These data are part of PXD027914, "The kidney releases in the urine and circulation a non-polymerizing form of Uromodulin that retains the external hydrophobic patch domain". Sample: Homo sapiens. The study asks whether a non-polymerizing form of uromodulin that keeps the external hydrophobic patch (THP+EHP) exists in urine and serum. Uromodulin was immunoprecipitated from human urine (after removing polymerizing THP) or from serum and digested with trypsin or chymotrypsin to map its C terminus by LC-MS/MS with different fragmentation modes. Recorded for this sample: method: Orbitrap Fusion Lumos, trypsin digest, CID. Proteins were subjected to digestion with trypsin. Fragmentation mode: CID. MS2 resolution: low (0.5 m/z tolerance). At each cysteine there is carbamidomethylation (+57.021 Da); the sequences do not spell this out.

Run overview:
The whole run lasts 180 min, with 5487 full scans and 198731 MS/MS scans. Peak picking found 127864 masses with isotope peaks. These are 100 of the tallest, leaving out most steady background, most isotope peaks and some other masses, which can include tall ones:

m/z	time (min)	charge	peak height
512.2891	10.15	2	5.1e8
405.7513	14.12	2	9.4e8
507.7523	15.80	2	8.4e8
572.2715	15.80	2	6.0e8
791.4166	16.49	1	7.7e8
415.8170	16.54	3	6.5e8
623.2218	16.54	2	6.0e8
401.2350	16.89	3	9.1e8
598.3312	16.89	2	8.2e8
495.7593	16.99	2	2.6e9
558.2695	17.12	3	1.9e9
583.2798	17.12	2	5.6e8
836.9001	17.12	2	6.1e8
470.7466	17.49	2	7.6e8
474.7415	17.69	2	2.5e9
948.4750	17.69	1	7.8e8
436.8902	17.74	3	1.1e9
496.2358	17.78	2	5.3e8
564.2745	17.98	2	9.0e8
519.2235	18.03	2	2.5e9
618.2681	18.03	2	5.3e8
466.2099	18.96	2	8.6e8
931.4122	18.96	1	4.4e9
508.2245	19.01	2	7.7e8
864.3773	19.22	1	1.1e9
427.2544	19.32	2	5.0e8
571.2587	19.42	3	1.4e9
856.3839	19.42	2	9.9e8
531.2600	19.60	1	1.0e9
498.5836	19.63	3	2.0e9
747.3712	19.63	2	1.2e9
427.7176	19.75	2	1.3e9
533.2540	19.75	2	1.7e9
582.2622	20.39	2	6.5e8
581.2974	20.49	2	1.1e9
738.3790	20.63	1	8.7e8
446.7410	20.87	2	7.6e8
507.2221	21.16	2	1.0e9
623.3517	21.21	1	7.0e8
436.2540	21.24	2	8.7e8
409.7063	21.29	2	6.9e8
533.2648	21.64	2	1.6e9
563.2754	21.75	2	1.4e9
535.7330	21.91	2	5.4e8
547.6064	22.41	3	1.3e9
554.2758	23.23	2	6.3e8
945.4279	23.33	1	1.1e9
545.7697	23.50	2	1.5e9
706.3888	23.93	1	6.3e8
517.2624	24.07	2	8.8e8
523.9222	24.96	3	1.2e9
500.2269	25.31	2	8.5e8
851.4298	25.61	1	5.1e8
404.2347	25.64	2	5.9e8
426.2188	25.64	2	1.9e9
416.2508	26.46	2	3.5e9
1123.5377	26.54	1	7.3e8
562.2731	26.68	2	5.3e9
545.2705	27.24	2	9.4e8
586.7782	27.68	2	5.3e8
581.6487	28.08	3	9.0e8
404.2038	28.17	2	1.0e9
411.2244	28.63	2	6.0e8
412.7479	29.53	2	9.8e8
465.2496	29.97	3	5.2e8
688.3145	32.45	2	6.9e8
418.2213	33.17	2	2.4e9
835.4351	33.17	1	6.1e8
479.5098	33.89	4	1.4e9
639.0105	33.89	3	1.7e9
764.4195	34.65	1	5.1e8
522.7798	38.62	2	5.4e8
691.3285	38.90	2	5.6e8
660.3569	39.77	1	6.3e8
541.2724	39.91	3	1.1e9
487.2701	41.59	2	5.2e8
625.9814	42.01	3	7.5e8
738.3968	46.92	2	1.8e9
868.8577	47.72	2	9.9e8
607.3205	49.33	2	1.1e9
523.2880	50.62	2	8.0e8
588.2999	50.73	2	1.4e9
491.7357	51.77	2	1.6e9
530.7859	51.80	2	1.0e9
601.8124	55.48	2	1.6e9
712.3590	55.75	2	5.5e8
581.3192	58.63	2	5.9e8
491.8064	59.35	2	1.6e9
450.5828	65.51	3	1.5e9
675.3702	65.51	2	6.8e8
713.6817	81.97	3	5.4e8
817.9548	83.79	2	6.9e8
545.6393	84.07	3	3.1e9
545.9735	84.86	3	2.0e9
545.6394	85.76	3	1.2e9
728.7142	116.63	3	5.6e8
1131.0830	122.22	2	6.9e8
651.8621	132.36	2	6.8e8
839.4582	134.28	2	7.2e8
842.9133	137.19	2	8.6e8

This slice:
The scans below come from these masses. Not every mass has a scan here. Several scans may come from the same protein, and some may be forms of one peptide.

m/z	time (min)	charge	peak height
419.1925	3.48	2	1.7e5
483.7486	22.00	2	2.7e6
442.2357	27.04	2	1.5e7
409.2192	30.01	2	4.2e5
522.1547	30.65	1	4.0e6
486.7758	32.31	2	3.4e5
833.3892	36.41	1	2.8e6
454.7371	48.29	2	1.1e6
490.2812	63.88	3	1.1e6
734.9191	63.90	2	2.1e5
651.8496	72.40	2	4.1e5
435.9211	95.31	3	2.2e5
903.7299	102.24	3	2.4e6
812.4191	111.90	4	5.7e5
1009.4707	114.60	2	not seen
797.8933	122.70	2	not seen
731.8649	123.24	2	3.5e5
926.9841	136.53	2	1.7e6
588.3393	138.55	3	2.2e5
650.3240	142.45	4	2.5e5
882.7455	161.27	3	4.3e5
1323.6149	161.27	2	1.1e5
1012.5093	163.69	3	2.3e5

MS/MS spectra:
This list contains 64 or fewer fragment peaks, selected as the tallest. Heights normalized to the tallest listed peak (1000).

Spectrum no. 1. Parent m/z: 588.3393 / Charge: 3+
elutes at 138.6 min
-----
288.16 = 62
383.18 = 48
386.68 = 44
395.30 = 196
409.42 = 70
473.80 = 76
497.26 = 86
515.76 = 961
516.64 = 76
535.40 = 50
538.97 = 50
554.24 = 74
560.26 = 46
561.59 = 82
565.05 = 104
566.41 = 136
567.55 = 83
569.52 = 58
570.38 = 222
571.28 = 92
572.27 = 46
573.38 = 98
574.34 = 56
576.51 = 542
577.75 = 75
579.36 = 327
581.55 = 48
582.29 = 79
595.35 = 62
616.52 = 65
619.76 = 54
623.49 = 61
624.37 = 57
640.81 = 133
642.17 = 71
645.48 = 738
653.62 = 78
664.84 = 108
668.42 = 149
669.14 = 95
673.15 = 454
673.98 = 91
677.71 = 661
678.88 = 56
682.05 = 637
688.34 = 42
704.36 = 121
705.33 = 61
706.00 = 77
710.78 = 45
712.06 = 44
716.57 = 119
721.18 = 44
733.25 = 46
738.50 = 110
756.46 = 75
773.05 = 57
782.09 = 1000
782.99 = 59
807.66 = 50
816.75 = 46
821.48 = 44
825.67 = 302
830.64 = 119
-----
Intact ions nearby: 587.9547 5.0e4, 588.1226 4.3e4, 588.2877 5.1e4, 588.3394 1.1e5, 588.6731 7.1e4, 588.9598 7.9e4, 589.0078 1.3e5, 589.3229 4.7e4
Ion assignments: 560.26 y5+, 756.46 y7+ +PV, 682.05 y12++, 782.09 y14++ +SL, 825.67 y15++ +S, 288.16 b3+ +LSS, 821.48 b8+, 383.18 b4-H2O+, 738.50 y13++ or y7-H2O+
Candidate peptides:
1. LSSLGLLHWPVWVGAK, 0.99
Protein: Protein FAM151A (FAM151A, Q8WW52)

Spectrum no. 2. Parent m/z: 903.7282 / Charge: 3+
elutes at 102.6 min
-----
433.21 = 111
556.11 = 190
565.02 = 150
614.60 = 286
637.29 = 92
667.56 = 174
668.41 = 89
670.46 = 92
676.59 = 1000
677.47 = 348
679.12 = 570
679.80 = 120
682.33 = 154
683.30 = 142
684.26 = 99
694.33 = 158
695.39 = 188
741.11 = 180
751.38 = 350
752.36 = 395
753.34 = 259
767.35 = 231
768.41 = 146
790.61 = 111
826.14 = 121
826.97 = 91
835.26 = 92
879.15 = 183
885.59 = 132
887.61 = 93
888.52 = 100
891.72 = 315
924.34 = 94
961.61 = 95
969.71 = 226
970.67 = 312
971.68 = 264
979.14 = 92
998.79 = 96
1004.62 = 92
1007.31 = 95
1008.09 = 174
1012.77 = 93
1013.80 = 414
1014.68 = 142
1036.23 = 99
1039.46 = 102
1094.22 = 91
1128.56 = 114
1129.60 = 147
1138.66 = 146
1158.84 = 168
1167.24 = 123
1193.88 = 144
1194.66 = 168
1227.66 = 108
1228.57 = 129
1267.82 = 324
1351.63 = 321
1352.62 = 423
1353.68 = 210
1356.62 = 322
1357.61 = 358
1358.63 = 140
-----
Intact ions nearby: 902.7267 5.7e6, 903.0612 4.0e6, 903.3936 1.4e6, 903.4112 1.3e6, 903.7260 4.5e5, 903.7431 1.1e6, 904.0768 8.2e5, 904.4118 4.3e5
Ion assignments: 682.33 y5+, 924.34 y7+ +EI, 1039.46 y8+ +D, 1352.62 y11+ +PTN[Deamidated], 676.59 y11++, 433.21 b7++, 1129.60 b9+ +TY, 1228.57 b10+ +V, 1357.61 b11+ +E, 679.12 b11++, 1158.84 b19++, 1194.66 b20++ +A, 1267.82 b21++ +F, 751.38 b6-NH3+, 670.46 b11-H2O++, 1353.68 y11+ M+1, 1358.63 b11+ M+1
Candidate peptides:
1. HQ[Deamidated]PQEFPTYVEPTN[Deamidated]DEICEAFR, 0.50
2. HQPQ[Deamidated]EFPTYVEPTN[Deamidated]DEICEAFR, 0.40
The site of the modification is ambiguous.
Protein: Vitamin D-binding protein (GC, P02774)

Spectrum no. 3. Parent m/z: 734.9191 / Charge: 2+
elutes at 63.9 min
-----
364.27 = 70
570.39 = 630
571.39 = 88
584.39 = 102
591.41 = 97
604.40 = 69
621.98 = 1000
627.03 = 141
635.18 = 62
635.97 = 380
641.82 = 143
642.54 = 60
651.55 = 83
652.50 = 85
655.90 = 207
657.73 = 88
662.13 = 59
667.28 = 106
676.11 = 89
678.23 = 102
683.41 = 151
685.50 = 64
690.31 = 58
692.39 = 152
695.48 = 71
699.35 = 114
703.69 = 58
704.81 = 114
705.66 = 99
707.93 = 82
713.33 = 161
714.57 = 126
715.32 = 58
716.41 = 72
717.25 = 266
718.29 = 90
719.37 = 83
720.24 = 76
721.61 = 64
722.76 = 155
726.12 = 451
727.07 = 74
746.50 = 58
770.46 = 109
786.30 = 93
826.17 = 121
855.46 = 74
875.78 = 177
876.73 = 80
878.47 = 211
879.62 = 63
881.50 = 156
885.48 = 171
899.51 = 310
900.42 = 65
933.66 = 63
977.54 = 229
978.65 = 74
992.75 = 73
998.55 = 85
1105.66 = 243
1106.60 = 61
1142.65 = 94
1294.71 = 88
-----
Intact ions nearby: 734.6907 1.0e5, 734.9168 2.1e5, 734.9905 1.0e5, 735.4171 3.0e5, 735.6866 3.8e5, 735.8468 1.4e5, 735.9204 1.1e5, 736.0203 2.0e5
Ion assignments: 651.55 y5+, 878.47 y7+ +NL, 977.54 y8+ +V, 1105.66 y9+ +Q, 621.98 y10++ +H, 364.27 b3+ +IIH, 591.41 b5+ +QV, 1294.71 b11+, 746.50 y6-H2O+, 726.12 precursor-H2O++, 879.62 y7+ M+1, 978.65 y8+ M+1, 1106.60 y9+ M+1
Candidate peptides:
1. IIHQVNLEYLAR, 0.99
Protein: Cytoplasmic aconitate hydratase (ACO1, P21399)

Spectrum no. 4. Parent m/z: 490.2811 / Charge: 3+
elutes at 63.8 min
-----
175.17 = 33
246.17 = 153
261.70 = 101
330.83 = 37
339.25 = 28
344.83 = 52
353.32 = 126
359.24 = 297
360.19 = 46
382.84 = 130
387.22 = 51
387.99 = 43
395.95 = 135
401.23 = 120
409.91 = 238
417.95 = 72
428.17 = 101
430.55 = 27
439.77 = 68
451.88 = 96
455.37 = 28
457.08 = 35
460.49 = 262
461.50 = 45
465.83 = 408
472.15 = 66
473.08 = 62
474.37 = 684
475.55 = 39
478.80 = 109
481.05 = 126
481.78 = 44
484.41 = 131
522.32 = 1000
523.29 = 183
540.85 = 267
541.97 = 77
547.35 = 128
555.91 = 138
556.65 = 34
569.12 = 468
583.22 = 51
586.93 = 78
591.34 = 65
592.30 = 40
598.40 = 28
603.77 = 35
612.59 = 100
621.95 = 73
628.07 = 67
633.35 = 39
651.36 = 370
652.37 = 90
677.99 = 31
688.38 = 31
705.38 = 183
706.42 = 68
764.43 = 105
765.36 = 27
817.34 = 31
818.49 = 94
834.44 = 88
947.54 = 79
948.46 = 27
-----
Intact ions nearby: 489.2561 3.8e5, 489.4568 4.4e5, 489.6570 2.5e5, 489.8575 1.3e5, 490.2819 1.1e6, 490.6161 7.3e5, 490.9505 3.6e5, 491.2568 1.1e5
The same neutral mass as scan 3, at another charge and at about the same time. Recurring here: scan 3's b5+, y5+ and y10++.
Ion assignments: 175.17 y1+ +R, 246.17 y2+ +A, 359.24 y3+ +L, 522.32 y4+ +Y, 261.70 y4++, 651.36 y5+ +E, 764.43 y6+ +L, 382.84 y6++, 439.77 y7++ +N, 621.95 y10++ +HQV, 591.34 b5+, 705.38 b6+ +N, 353.32 b6++, 818.49 b7+ +L, 409.91 b7++, 947.54 b8+ +E, 474.37 b8++, 555.91 b9++ +Y, 612.59 b10++ +L, 633.35 y5-H2O+, 688.38 b6-NH3+, 401.23 b7-NH3++ or b7-H2O++, 484.41 precursor-H2O+++, 360.19 y3+ M+1, 523.29 y4+ M+1, 652.37 y5+ M+1, 706.42 b6+ M+1, 765.36 y6+ M+1, 948.46 b8+ M+1
Candidate peptides:
1. IIHQVNLEYLAR, 0.99
Protein: Cytoplasmic aconitate hydratase (ACO1, P21399)

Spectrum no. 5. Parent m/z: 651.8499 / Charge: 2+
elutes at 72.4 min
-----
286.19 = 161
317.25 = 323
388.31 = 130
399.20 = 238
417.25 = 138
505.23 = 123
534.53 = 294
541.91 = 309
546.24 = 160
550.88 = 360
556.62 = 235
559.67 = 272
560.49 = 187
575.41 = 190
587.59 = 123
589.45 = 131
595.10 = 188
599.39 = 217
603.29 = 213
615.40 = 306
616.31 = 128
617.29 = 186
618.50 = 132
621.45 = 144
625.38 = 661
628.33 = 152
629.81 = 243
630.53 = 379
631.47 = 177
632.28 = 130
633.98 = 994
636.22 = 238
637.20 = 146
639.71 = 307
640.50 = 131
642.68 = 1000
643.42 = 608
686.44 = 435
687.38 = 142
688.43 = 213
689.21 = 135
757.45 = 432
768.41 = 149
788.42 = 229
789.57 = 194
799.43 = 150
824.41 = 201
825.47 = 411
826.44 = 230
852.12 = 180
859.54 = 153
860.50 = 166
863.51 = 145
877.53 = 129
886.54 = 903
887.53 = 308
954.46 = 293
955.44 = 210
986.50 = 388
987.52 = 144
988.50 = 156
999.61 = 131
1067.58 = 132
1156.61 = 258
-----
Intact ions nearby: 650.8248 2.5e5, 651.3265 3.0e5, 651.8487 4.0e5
Ion assignments: 317.25 y3+ +GLK, 388.31 y4+ +A, 615.40 y6+ +NL, 686.44 y7+ +A, 757.45 y8+ +A, 886.54 y9+ +E, 999.61 y10+ +I, 550.88 y11++ +T, 417.25 b4+, 546.24 b5+ +E, 617.29 b6+ +A, 688.43 b7+ +A, 986.50 b10+ +NLA, 1156.61 b12+ +GL, 286.19 b3-H2O+, 399.20 b4-H2O+, 642.68 precursor-H2O++, 616.31 y6+ M+1, 687.38 y7+ M+1, 887.53 y9+ M+1, 987.52 b10+ M+1
Candidate peptides:
1. N[Deamidated]STIEAANLAGLK, 0.98
Protein: Heat shock 70 kDa protein 13 (HSPA13, P48723)

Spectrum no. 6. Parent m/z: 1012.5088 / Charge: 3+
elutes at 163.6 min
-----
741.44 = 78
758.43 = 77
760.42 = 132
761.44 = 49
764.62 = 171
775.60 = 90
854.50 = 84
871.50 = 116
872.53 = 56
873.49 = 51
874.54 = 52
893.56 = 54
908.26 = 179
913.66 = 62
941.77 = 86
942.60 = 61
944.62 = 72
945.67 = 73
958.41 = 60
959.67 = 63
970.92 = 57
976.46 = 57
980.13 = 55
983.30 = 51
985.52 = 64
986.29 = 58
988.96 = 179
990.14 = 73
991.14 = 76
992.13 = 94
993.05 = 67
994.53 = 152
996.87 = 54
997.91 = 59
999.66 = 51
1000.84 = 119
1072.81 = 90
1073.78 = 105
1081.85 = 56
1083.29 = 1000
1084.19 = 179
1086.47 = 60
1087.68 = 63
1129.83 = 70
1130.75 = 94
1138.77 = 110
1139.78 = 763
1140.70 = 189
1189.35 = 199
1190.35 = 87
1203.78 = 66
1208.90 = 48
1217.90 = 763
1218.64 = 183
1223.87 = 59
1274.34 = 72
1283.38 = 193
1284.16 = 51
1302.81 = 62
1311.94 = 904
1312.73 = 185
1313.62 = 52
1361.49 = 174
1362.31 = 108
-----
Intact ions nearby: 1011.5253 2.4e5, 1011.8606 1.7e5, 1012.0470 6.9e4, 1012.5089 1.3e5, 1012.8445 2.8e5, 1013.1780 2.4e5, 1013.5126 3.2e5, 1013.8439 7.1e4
Ion assignments: 760.42 y7+, 764.62 y15++, 1083.29 y20++, 1139.78 y21++ +I, 1189.35 y22++ +V, 1217.90 y23++ +G, 1283.38 y24++ +M, 1311.94 y25++ +G, 1361.49 y26++ +V, 758.43 b8+, 871.50 b9+ +I, 988.96 b19++, 1138.77 b22++ +DAL, 854.50 b9-NH3+, 1130.75 y11+ or y21-H2O++, 761.44 y7+ M+1, 872.53 b9+ M+1
Candidate peptides:
1. SNLVGMGVIPLEYLPGENADALGLTGQER and a sodium ion in place of a proton (+21.982 Da), position not fixed by the fragments, 0.40
2. none of these, 0.60
Protein: Cytoplasmic aconitate hydratase (ACO1, P21399), if the peptide is right

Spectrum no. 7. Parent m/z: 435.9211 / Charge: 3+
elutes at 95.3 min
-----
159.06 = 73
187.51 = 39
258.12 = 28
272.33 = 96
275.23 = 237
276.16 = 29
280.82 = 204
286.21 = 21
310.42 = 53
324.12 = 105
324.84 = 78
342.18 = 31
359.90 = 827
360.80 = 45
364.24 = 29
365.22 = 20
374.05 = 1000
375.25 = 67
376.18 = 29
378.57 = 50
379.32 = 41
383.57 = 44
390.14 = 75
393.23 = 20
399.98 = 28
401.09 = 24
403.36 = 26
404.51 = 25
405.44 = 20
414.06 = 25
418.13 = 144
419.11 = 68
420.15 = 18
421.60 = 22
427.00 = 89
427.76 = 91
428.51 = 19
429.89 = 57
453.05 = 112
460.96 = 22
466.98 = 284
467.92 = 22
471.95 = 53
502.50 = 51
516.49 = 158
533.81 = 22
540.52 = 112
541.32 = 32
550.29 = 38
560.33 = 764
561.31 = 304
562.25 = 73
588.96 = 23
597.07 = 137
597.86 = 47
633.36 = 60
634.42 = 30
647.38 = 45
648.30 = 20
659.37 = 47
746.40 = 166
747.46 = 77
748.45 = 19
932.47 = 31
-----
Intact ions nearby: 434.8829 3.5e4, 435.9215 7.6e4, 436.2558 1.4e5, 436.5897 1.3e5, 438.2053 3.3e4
Relative to scan 1, this peptide measures about 457.25 Da lighter. Shared peaks include scan 1's y5+. Shifted by that mass, divided by the ion's charge: that scan's b8+ to 364.24 (b3+ here), y15++ to 597.07 (y10++ here).
Ion assignments: 275.23 y3+ +GAK, 560.33 y5+ +WV, 280.82 y5++, 659.37 y6+ +V, 471.95 y8++ +WP, 540.52 y9++ +H, 597.07 y10++ +L, 364.24 b3+ +LLH, 550.29 b4+ +W, 647.38 b5+ +P, 324.12 b5++, 746.40 b6+ +V, 932.47 b7+ +W, 466.98 b7++, 516.49 b8++ +V, 374.05 y4+ or b6++, 159.06 imm W, 561.31 y5+ M+1, 648.30 b5+ M+1, 747.46 b6+ M+1
Candidate peptides:
1. LLHWPVWVGAK, 0.99
Protein: Protein FAM151A (FAM151A, Q8WW52)

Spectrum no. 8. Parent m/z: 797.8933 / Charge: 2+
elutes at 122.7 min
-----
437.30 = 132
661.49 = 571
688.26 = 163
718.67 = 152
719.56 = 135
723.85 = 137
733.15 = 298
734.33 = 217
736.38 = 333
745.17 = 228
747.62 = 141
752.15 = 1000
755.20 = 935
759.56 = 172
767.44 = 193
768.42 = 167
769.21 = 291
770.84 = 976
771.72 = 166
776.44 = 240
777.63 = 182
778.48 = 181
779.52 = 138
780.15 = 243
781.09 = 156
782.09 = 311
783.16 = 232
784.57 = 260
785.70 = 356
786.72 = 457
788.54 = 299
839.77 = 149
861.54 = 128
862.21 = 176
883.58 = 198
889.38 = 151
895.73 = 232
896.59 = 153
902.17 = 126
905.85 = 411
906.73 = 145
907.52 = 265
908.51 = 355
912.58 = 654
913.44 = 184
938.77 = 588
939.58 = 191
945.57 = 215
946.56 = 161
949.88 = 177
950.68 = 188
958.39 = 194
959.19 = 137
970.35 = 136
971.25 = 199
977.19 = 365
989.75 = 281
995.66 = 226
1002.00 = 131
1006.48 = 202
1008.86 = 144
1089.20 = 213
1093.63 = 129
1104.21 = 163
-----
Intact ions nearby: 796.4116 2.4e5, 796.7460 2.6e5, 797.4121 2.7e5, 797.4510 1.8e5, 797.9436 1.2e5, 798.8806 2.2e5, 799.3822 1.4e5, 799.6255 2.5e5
Ion assignments: 437.30 y3+ +YVR, 907.52 y7+, 1006.48 y8+ +V, 1093.63 y9+ +S, 661.49 y11++ +PM, 688.26 b7+
Candidate peptides:
1. ASDPMSVEDLLYVR, 0.75
2. none of these, 0.25
Protein: Protein FAM151A (FAM151A, Q8WW52), if the peptide is right

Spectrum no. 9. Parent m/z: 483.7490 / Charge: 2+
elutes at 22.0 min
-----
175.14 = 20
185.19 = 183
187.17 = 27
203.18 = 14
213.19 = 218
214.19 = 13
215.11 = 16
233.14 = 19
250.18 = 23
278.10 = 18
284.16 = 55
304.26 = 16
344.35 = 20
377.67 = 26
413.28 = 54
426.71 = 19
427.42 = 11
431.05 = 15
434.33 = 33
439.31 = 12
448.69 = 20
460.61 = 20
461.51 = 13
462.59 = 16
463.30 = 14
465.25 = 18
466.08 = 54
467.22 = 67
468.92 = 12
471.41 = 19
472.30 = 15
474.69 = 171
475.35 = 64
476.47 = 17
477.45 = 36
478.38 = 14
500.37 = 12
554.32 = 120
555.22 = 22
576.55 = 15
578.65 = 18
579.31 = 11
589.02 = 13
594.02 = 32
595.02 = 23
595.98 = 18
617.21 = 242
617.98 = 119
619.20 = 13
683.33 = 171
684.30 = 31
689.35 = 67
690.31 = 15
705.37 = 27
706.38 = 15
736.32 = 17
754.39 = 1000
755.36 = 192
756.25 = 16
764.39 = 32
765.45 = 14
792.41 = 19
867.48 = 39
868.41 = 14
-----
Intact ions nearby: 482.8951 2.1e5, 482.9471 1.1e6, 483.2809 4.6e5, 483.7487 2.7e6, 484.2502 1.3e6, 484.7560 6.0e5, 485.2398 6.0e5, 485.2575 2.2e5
Ion assignments: 175.14 y1+ +R, 467.22 y3+ +YE, 554.32 y4+ +S, 683.33 y5+ +E, 754.39 y6+ +A, 377.67 y6++, 867.48 y7+ +L, 434.33 y7++, 213.19 b2+ +VL, 284.16 b3+ +A, 413.28 b4+ +E, 185.19 a2+, 764.39 a7+, 474.69 precursor-H2O++, 555.22 y4+ M+1, 684.30 y5+ M+1, 755.36 y6+ M+1, 868.41 y7+ M+1
Candidate peptides:
1. VLAESYER, 0.99
Protein: Cytoplasmic aconitate hydratase (ACO1, P21399)

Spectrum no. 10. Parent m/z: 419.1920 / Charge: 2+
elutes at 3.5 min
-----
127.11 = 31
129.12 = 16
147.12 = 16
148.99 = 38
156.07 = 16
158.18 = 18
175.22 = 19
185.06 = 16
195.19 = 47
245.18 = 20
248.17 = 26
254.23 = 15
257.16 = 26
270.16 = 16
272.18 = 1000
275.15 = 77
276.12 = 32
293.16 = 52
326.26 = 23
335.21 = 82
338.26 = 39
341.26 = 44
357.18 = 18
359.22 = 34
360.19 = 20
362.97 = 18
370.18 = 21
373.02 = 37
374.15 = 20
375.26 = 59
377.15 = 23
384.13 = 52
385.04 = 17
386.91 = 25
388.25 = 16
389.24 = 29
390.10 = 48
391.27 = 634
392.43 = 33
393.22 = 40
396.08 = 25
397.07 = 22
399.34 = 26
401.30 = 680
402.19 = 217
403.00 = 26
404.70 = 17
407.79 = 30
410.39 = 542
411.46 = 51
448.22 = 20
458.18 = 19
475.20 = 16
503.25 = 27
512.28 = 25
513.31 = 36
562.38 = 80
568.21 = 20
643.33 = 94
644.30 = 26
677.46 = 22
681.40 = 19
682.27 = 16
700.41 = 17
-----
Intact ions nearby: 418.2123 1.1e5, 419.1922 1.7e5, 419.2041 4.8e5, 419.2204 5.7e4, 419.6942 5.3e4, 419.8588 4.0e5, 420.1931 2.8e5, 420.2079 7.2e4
Ion assignments: 335.21 y3+ +STK, 562.38 y5+ +NL, 677.46 y6+ +D, 390.10 b3+ +CDN, 503.25 b4+ +L, 373.02 b3-NH3+, 410.39 precursor-H2O++
Candidate peptides:
1. CDNLSTK, 0.99
Protein: Vitamin D-binding protein (GC, P02774)

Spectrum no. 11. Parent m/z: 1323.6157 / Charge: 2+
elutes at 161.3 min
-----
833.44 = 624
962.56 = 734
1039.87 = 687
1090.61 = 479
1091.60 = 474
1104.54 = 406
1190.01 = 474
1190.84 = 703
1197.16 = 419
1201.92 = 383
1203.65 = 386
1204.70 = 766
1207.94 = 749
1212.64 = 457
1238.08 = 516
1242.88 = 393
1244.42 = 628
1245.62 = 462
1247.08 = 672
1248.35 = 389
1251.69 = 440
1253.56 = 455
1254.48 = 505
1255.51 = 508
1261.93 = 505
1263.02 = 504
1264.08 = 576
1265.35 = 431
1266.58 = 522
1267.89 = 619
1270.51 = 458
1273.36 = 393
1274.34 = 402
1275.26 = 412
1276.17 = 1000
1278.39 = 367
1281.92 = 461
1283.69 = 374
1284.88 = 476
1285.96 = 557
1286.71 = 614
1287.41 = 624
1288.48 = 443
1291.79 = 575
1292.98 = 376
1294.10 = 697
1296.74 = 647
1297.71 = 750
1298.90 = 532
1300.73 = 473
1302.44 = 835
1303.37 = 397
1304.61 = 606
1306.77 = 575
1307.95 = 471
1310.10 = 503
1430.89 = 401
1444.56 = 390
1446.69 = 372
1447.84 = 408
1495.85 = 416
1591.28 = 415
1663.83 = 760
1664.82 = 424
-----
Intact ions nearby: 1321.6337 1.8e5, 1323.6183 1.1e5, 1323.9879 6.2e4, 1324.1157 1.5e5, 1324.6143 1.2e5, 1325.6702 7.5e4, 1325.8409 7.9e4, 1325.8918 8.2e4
Ion assignments: 833.44 y7+, 962.56 y8+ +E, 1090.61 y9+ +K, 1203.65 y10+ +L, 1446.69 y12+ +NE, 1447.84 y12+ M+1
Candidate peptides:
1. [Gln->pyro-Glu]-QQAEEASQESENELKEMIETLAR, 0.90
Protein: Oxidized low-density lipoprotein receptor 1 (OLR1, P78380)

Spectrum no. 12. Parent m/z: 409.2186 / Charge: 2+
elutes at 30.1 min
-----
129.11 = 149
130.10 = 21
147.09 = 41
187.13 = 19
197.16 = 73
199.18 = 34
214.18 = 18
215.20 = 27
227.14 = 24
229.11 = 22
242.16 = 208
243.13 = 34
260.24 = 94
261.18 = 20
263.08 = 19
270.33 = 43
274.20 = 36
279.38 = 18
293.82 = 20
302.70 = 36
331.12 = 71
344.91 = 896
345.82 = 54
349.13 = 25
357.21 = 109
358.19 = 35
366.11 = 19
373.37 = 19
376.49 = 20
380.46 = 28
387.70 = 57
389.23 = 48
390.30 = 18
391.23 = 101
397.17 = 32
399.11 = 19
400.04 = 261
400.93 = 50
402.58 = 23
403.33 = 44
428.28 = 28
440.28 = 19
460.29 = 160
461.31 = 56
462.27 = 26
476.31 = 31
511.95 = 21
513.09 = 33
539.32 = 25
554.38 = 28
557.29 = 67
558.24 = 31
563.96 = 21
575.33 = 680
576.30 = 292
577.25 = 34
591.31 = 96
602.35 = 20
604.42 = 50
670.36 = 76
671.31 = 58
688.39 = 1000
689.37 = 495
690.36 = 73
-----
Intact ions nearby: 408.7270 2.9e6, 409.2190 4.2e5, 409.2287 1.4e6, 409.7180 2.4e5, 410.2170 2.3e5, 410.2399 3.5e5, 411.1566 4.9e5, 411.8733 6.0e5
Ion assignments: 147.09 y1+ +K, 260.24 y2+ +L, 389.23 y3+ +E, 460.29 y4+ +A, 575.33 y5+ +D, 688.39 y6+ +I, 344.91 y6++, 358.19 b3+ +EID, 129.11 y1-H2O+, 242.16 y2-H2O+, 557.29 y5-H2O+, 670.36 y6-H2O+, 215.20 a2+, 400.04 precursor-H2O++, 390.30 y3+ M+1, 461.31 y4+ M+1, 576.30 y5+ M+1, 689.37 y6+ M+1
Candidate peptides:
1. EIDAELK, 0.99
Protein: Vitamin D-binding protein (GC, P02774)

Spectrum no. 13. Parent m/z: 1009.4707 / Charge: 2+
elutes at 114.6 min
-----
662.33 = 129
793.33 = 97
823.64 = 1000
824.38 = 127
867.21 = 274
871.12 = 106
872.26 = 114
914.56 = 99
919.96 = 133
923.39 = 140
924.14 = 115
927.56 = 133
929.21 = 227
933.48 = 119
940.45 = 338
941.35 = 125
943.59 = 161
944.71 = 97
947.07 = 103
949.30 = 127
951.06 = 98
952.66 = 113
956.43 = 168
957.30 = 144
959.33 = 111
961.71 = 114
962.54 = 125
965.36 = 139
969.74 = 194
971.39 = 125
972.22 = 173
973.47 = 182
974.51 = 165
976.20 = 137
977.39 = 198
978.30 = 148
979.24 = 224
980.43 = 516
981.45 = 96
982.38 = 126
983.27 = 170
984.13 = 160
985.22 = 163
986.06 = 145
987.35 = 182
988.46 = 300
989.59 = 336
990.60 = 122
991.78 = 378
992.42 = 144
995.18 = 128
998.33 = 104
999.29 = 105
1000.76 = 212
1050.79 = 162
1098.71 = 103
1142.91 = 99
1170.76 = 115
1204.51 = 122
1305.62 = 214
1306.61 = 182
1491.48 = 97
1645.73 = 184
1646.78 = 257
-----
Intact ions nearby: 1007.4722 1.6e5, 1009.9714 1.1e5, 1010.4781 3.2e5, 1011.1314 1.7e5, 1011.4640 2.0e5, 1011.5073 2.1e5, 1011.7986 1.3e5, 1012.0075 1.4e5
Ion assignments: 662.33 y6+, 793.33 y7+ +M, 956.43 y8+ +Y, 1204.51 y10+ +TF, 1305.62 y11+ +T, 1491.48 y12+ +W, 1645.73 y14+ +PG, 823.64 y14++, 1000.76 precursor-H2O++, 1306.61 y11+ M+1
Candidate peptides:
1. ATLSPGWTTFYMSTSPN[Deamidated]R, 0.90
Protein: Protein FAM151A (FAM151A, Q8WW52)

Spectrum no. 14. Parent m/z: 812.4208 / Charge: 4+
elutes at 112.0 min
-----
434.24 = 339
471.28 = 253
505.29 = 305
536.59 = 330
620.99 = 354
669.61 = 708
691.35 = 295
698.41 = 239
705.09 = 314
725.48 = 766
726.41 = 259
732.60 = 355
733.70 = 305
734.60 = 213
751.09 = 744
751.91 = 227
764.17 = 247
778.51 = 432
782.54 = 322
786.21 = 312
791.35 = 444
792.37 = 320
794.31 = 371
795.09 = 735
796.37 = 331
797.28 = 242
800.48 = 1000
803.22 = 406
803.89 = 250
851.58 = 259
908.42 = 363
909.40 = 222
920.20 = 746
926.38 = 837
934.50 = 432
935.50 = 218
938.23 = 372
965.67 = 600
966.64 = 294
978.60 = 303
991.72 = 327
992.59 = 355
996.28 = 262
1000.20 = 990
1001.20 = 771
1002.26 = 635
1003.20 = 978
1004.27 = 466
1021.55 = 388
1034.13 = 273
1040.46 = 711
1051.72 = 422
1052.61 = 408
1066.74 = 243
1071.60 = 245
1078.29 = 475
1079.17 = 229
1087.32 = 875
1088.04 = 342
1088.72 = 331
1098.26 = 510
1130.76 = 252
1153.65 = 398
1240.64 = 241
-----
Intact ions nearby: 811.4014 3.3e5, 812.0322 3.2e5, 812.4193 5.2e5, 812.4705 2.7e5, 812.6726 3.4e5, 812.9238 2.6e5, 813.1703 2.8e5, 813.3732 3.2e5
Ion assignments: 778.51 y6+, 978.60 y8+ +SI, 920.20 y16++, 1000.20 y17++ +C, 1098.26 y19++ +PV, 732.60 y19+++, 926.38 y24+++, 471.28 b5+, 705.09 b13++, 1066.74 b20++
Candidate peptides:
1. KLGGDPEKINPVCPADLVIDHSIQVDFNR, 0.90
Protein: Cytoplasmic aconitate hydratase (ACO1, P21399)

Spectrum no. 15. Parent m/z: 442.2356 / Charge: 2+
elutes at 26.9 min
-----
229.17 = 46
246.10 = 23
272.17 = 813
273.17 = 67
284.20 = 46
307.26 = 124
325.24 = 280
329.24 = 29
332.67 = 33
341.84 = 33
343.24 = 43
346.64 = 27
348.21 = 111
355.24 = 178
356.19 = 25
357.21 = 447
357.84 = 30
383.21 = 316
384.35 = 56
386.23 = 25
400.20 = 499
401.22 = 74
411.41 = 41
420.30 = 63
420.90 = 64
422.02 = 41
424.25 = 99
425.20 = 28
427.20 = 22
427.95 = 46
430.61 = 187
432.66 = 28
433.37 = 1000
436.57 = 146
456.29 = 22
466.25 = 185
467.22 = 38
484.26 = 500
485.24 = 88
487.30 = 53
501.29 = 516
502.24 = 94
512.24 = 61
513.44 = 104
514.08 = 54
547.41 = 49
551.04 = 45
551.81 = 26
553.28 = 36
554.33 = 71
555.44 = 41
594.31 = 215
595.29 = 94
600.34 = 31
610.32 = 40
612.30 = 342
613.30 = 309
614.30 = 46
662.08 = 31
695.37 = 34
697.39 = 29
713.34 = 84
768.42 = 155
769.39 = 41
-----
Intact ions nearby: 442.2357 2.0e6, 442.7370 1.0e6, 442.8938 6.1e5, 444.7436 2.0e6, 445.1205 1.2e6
Ion assignments: 272.17 y2+ +PR, 400.20 y3+ +Q, 600.34 y5+ +AE, 697.39 y6+ +P, 284.20 b3+ +VSP, 355.24 b4+ +A, 484.26 b5+ +E, 612.30 b6+ +Q, 383.21 y3-NH3+, 512.24 y4-NH3+, 466.25 b5-H2O+, 594.31 b6-H2O+, 456.29 a5+, 433.37 precursor-H2O++, 356.19 b4+ M+1, 384.35 y3-NH3+ M+1, 401.22 y3+ M+1, 467.22 b5-H2O+ M+1, 485.24 b5+ M+1
Candidate peptides:
1. VSPAEQPR, 0.75
2. GLEPSGAPR, 0.05
3. none of these, 0.20
The evidence is split between these peptides.
Protein: F-box only protein 33 (FBXO33, Q7Z6M2), if the peptide is right

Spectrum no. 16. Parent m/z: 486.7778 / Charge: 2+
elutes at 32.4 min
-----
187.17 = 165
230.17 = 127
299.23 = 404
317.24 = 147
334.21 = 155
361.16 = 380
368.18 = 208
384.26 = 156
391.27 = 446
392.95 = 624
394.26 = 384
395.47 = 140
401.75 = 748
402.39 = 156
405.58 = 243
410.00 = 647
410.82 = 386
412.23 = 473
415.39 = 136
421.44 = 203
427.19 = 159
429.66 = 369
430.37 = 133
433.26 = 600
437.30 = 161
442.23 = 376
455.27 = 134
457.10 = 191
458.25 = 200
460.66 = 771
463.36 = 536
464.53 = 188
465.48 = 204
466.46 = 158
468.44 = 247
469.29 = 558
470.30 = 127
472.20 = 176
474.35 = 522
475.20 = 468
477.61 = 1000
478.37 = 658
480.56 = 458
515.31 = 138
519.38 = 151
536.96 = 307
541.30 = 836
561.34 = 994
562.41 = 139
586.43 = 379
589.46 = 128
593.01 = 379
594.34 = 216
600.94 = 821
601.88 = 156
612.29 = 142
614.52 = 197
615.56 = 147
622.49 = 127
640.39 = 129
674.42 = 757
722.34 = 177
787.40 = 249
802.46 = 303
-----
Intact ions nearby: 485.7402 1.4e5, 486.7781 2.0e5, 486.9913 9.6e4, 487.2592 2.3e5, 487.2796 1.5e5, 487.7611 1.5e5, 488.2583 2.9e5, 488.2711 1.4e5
Ion assignments: 361.16 y3+ +ADR, 474.35 y4+ +I, 561.34 y5+ +S, 674.42 y6+ +L, 802.46 y7+ +Q, 401.75 y7++, 437.30 y8++ +A, 299.23 b3+ +VAQ, 412.23 b4+ +L, 394.26 b4-H2O+, 594.34 b6-H2O+, 384.26 a4+, 477.61 precursor-H2O++, 562.41 y5+ M+1
Candidate peptides:
1. VAQLSIADR, 0.99
Protein: Cytoplasmic aconitate hydratase (ACO1, P21399)

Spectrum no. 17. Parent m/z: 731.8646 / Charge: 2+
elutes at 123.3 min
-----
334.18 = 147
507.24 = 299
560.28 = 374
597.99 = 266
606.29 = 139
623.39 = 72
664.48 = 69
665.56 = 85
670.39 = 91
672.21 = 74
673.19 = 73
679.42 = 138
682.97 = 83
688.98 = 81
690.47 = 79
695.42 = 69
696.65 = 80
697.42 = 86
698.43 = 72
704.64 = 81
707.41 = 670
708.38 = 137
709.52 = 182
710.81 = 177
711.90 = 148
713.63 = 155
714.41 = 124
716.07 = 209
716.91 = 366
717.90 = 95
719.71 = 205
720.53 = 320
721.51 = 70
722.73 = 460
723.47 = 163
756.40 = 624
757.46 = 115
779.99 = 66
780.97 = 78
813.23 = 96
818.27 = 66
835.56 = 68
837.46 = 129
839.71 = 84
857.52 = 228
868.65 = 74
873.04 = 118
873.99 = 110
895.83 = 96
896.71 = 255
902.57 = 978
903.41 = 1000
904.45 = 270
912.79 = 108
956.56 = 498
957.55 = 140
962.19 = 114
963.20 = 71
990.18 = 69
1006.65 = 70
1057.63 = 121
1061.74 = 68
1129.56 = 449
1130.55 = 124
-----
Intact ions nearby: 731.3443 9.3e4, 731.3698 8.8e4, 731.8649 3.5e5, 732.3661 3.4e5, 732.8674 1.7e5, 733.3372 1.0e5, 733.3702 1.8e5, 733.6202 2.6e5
Ion assignments: 507.24 y4+, 606.29 y5+ +V, 707.41 y6+ +T, 903.41 y8+ +PV, 1129.56 y10+ +PE, 334.18 b3+ +GYL, 560.28 b5+ +PE, 756.40 b7+ +PV, 857.52 b8+ +T, 956.56 b9+ +V, 1057.63 b10+ +T, 722.73 precursor-H2O++, 708.38 y6+ M+1, 757.46 b7+ M+1, 904.45 y8+ M+1, 957.55 b9+ M+1, 1130.55 y10+ M+1
Candidate peptides:
1. GYLPEPVTVTWNS, 0.99

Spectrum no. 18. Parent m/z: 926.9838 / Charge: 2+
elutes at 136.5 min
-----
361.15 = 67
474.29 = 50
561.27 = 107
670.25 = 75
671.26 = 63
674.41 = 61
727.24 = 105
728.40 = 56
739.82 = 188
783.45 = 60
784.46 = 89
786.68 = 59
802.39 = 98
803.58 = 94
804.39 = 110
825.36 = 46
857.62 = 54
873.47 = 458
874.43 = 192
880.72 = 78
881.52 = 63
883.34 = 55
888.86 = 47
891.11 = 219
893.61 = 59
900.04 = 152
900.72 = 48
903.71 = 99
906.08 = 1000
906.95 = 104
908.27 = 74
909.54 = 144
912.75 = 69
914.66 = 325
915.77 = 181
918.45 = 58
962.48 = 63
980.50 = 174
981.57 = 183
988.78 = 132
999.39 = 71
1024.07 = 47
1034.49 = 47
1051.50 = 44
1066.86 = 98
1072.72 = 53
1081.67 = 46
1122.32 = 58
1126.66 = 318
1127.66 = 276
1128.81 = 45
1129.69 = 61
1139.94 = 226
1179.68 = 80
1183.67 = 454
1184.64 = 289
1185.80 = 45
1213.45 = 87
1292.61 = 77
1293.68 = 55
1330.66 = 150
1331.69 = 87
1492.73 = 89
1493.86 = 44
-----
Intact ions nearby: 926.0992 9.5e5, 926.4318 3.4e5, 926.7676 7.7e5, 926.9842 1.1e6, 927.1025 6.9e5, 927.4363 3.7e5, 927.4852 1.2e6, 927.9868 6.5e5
Compared with scan 16, the neutral mass is about 880.41 Da heavier. Shared peaks include that scan's y3+, y4+, y5+, y6+ and y7+. Moved by the same mass: that scan's b3+ to 1179.68 (b11+ here), b4+ to 1292.61 (b12+ here).
Ion assignments: 361.15 y3+ +ADR, 474.29 y4+ +I, 561.27 y5+ +S, 674.41 y6+ +L, 802.39 y7+ +Q, 873.47 y8+ +A, 1126.66 y11+ +PGV, 1183.67 y12+ +G, 1330.66 y13+ +F, 804.39 y15++ +EF, 670.25 b5+, 727.24 b6+ +G, 980.50 b9+ +PGV, 1051.50 b10+ +A, 1179.68 b11+ +Q, 1292.61 b12+ +L, 1492.73 b14+ +SI, 784.46 y7-H2O+, 962.48 b9-H2O+, 1034.49 b10-NH3+, 728.40 b6+ M+1, 874.43 y8+ M+1, 1127.66 y11+ M+1, 1184.64 y12+ M+1, 1293.68 b12+ M+1, 1331.69 y13+ M+1, 1493.86 b14+ M+1
Candidate peptides:
1. FVEFFGPGVAQLSIADR, 0.99
Protein: Cytoplasmic aconitate hydratase (ACO1, P21399)

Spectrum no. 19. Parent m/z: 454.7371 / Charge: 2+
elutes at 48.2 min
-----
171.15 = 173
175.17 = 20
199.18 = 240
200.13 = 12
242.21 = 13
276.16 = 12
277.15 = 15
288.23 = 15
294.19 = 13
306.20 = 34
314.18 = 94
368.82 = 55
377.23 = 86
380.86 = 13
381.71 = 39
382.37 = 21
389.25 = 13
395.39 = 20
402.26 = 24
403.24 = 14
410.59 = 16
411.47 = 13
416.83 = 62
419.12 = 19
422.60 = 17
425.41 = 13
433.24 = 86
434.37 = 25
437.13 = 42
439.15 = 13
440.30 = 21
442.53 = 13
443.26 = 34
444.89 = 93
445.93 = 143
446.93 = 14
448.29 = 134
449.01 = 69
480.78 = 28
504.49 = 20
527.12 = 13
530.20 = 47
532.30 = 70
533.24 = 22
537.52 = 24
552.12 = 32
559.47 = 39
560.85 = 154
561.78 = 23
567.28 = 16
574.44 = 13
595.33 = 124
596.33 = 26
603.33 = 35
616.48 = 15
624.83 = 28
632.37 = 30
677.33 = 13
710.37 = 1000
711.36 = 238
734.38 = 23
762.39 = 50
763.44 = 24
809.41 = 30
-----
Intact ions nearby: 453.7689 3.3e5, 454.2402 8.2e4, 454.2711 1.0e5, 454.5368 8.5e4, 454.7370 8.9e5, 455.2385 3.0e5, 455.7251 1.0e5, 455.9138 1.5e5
Ion assignments: 175.17 y1+ +R, 306.20 y2+ +M, 377.23 y3+ +A, 448.29 y4+ +A, 595.33 y5+ +F, 710.37 y6+ +D, 809.41 y7+ +V, 199.18 b2+ +VV, 314.18 b3+ +D, 532.30 b5+ +FA, 603.33 b6+ +A, 734.38 b7+ +M, 443.26 b4-H2O+, 171.15 a2+, 433.24 a4+, 445.93 precursor-H2O++, 533.24 b5+ M+1, 596.33 y5+ M+1, 711.36 y6+ M+1
Candidate peptides:
1. VVDFAAMR, 0.99
Protein: Cytoplasmic aconitate hydratase (ACO1, P21399)

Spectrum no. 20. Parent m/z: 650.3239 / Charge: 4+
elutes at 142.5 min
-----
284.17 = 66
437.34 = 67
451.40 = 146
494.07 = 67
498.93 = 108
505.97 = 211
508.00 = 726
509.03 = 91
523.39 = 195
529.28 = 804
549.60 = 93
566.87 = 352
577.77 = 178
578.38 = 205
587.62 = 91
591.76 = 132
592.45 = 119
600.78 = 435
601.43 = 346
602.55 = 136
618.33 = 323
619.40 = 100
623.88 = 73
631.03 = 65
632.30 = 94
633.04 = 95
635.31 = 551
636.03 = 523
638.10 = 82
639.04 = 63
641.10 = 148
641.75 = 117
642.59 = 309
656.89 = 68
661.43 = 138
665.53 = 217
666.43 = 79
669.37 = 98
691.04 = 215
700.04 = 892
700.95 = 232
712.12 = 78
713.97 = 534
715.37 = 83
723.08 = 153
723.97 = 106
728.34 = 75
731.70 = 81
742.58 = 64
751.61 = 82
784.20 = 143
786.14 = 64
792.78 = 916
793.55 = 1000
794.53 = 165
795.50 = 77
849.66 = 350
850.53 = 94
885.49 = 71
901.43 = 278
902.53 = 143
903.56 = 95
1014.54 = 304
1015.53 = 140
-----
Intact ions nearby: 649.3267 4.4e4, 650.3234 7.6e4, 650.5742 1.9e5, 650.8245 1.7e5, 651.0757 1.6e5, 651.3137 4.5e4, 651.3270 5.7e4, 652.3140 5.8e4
Ion assignments: 669.37 y5+, 505.97 y8++ +PLM, 549.60 y9++ +S, 577.77 y10++ +G, 635.31 y11++ +D, 700.04 y12++ +E, 792.78 y13++ +W, 529.28 y13+++, 849.66 y14++ +L, 566.87 y14+++, 618.33 b5+, 715.37 b6+ +P, 901.43 b7+ +W, 451.40 b7++, 1014.54 b8+ +L, 508.00 b8++, 600.78 b9++ +W, 665.53 b10++ +E, 723.08 b11++ +D, 751.61 b12++ +G, 437.34 b4-H2O+, 713.97 b11-H2O++, 742.58 b12-H2O++, 619.40 b5+ M+1, 902.53 b7+ M+1, 1015.53 b8+ M+1
Candidate peptides:
1. RNPSYPWLWEDGSPLMPHLFR, 0.99
Protein: Oxidized low-density lipoprotein receptor 1 (OLR1, P78380)

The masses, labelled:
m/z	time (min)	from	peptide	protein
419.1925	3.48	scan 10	CDNLSTK	GC
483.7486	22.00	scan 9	VLAESYER	ACO1
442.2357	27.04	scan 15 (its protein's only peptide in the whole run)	VSPAEQPR (uncertain)	FBXO33, if the peptide is right (rests on one peptide)
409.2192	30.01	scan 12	EIDAELK	GC
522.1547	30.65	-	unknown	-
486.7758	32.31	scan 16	VAQLSIADR	ACO1
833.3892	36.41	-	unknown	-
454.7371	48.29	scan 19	VVDFAAMR	ACO1
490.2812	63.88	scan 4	IIHQVNLEYLAR	ACO1
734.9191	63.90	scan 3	IIHQVNLEYLAR	ACO1
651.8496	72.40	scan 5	N[Deamidated]STIEAANLAGLK	HSPA13
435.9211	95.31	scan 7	LLHWPVWVGAK	FAM151A
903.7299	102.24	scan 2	HQ[Deamidated]PQEFPTYVEPTN[Deamidated]DEICEAFR (site uncertain)	GC
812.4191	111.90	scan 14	KLGGDPEKINPVCPADLVIDHSIQVDFNR	ACO1
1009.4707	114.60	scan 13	ATLSPGWTTFYMSTSPN[Deamidated]R	FAM151A
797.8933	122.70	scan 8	ASDPMSVEDLLYVR (uncertain)	FAM151A, if the peptide is right
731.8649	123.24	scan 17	GYLPEPVTVTWNS	-
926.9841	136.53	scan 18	FVEFFGPGVAQLSIADR	ACO1
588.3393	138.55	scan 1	LSSLGLLHWPVWVGAK	FAM151A
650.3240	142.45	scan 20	RNPSYPWLWEDGSPLMPHLFR	OLR1
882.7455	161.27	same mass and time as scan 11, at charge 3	[Gln->pyro-Glu]-QQAEEASQESENELKEMIETLAR	OLR1
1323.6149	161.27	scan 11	[Gln->pyro-Glu]-QQAEEASQESENELKEMIETLAR	OLR1
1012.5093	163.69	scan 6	SNLVGMGVIPLEYLPGENADALGLTGQER, carrying a sodium ion in place of a proton (+21.982 Da) at an undetermined site (only a guess)	ACO1, if the peptide is right

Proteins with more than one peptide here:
- Scans 1, 7 and 13: 3 peptides of Protein FAM151A (FAM151A, Q8WW52). These scans cover residues 204-221 and 431-446 of its 585 residues. Scan 8 may belong here too.
- Scans 2, 10 and 12: 3 peptides of Vitamin D-binding protein (GC, P02774). These scans cover residues 128-149, 286-292 and 465-471 of its 474 residues.
- Scans 3, 4, 9, 14, 16, 18 and 19: 6 peptides of Cytoplasmic aconitate hydratase (ACO1, P21399). These scans cover residues 94-101, 106-134, 176-187, 277-293 and 795-802 of its 889 residues. Scan 6 may belong here too.
- Scans 11 and 20: 2 peptides of Oxidized low-density lipoprotein receptor 1 (OLR1, P78380). These scans cover residues 89-111 and 209-229 of its 273 residues.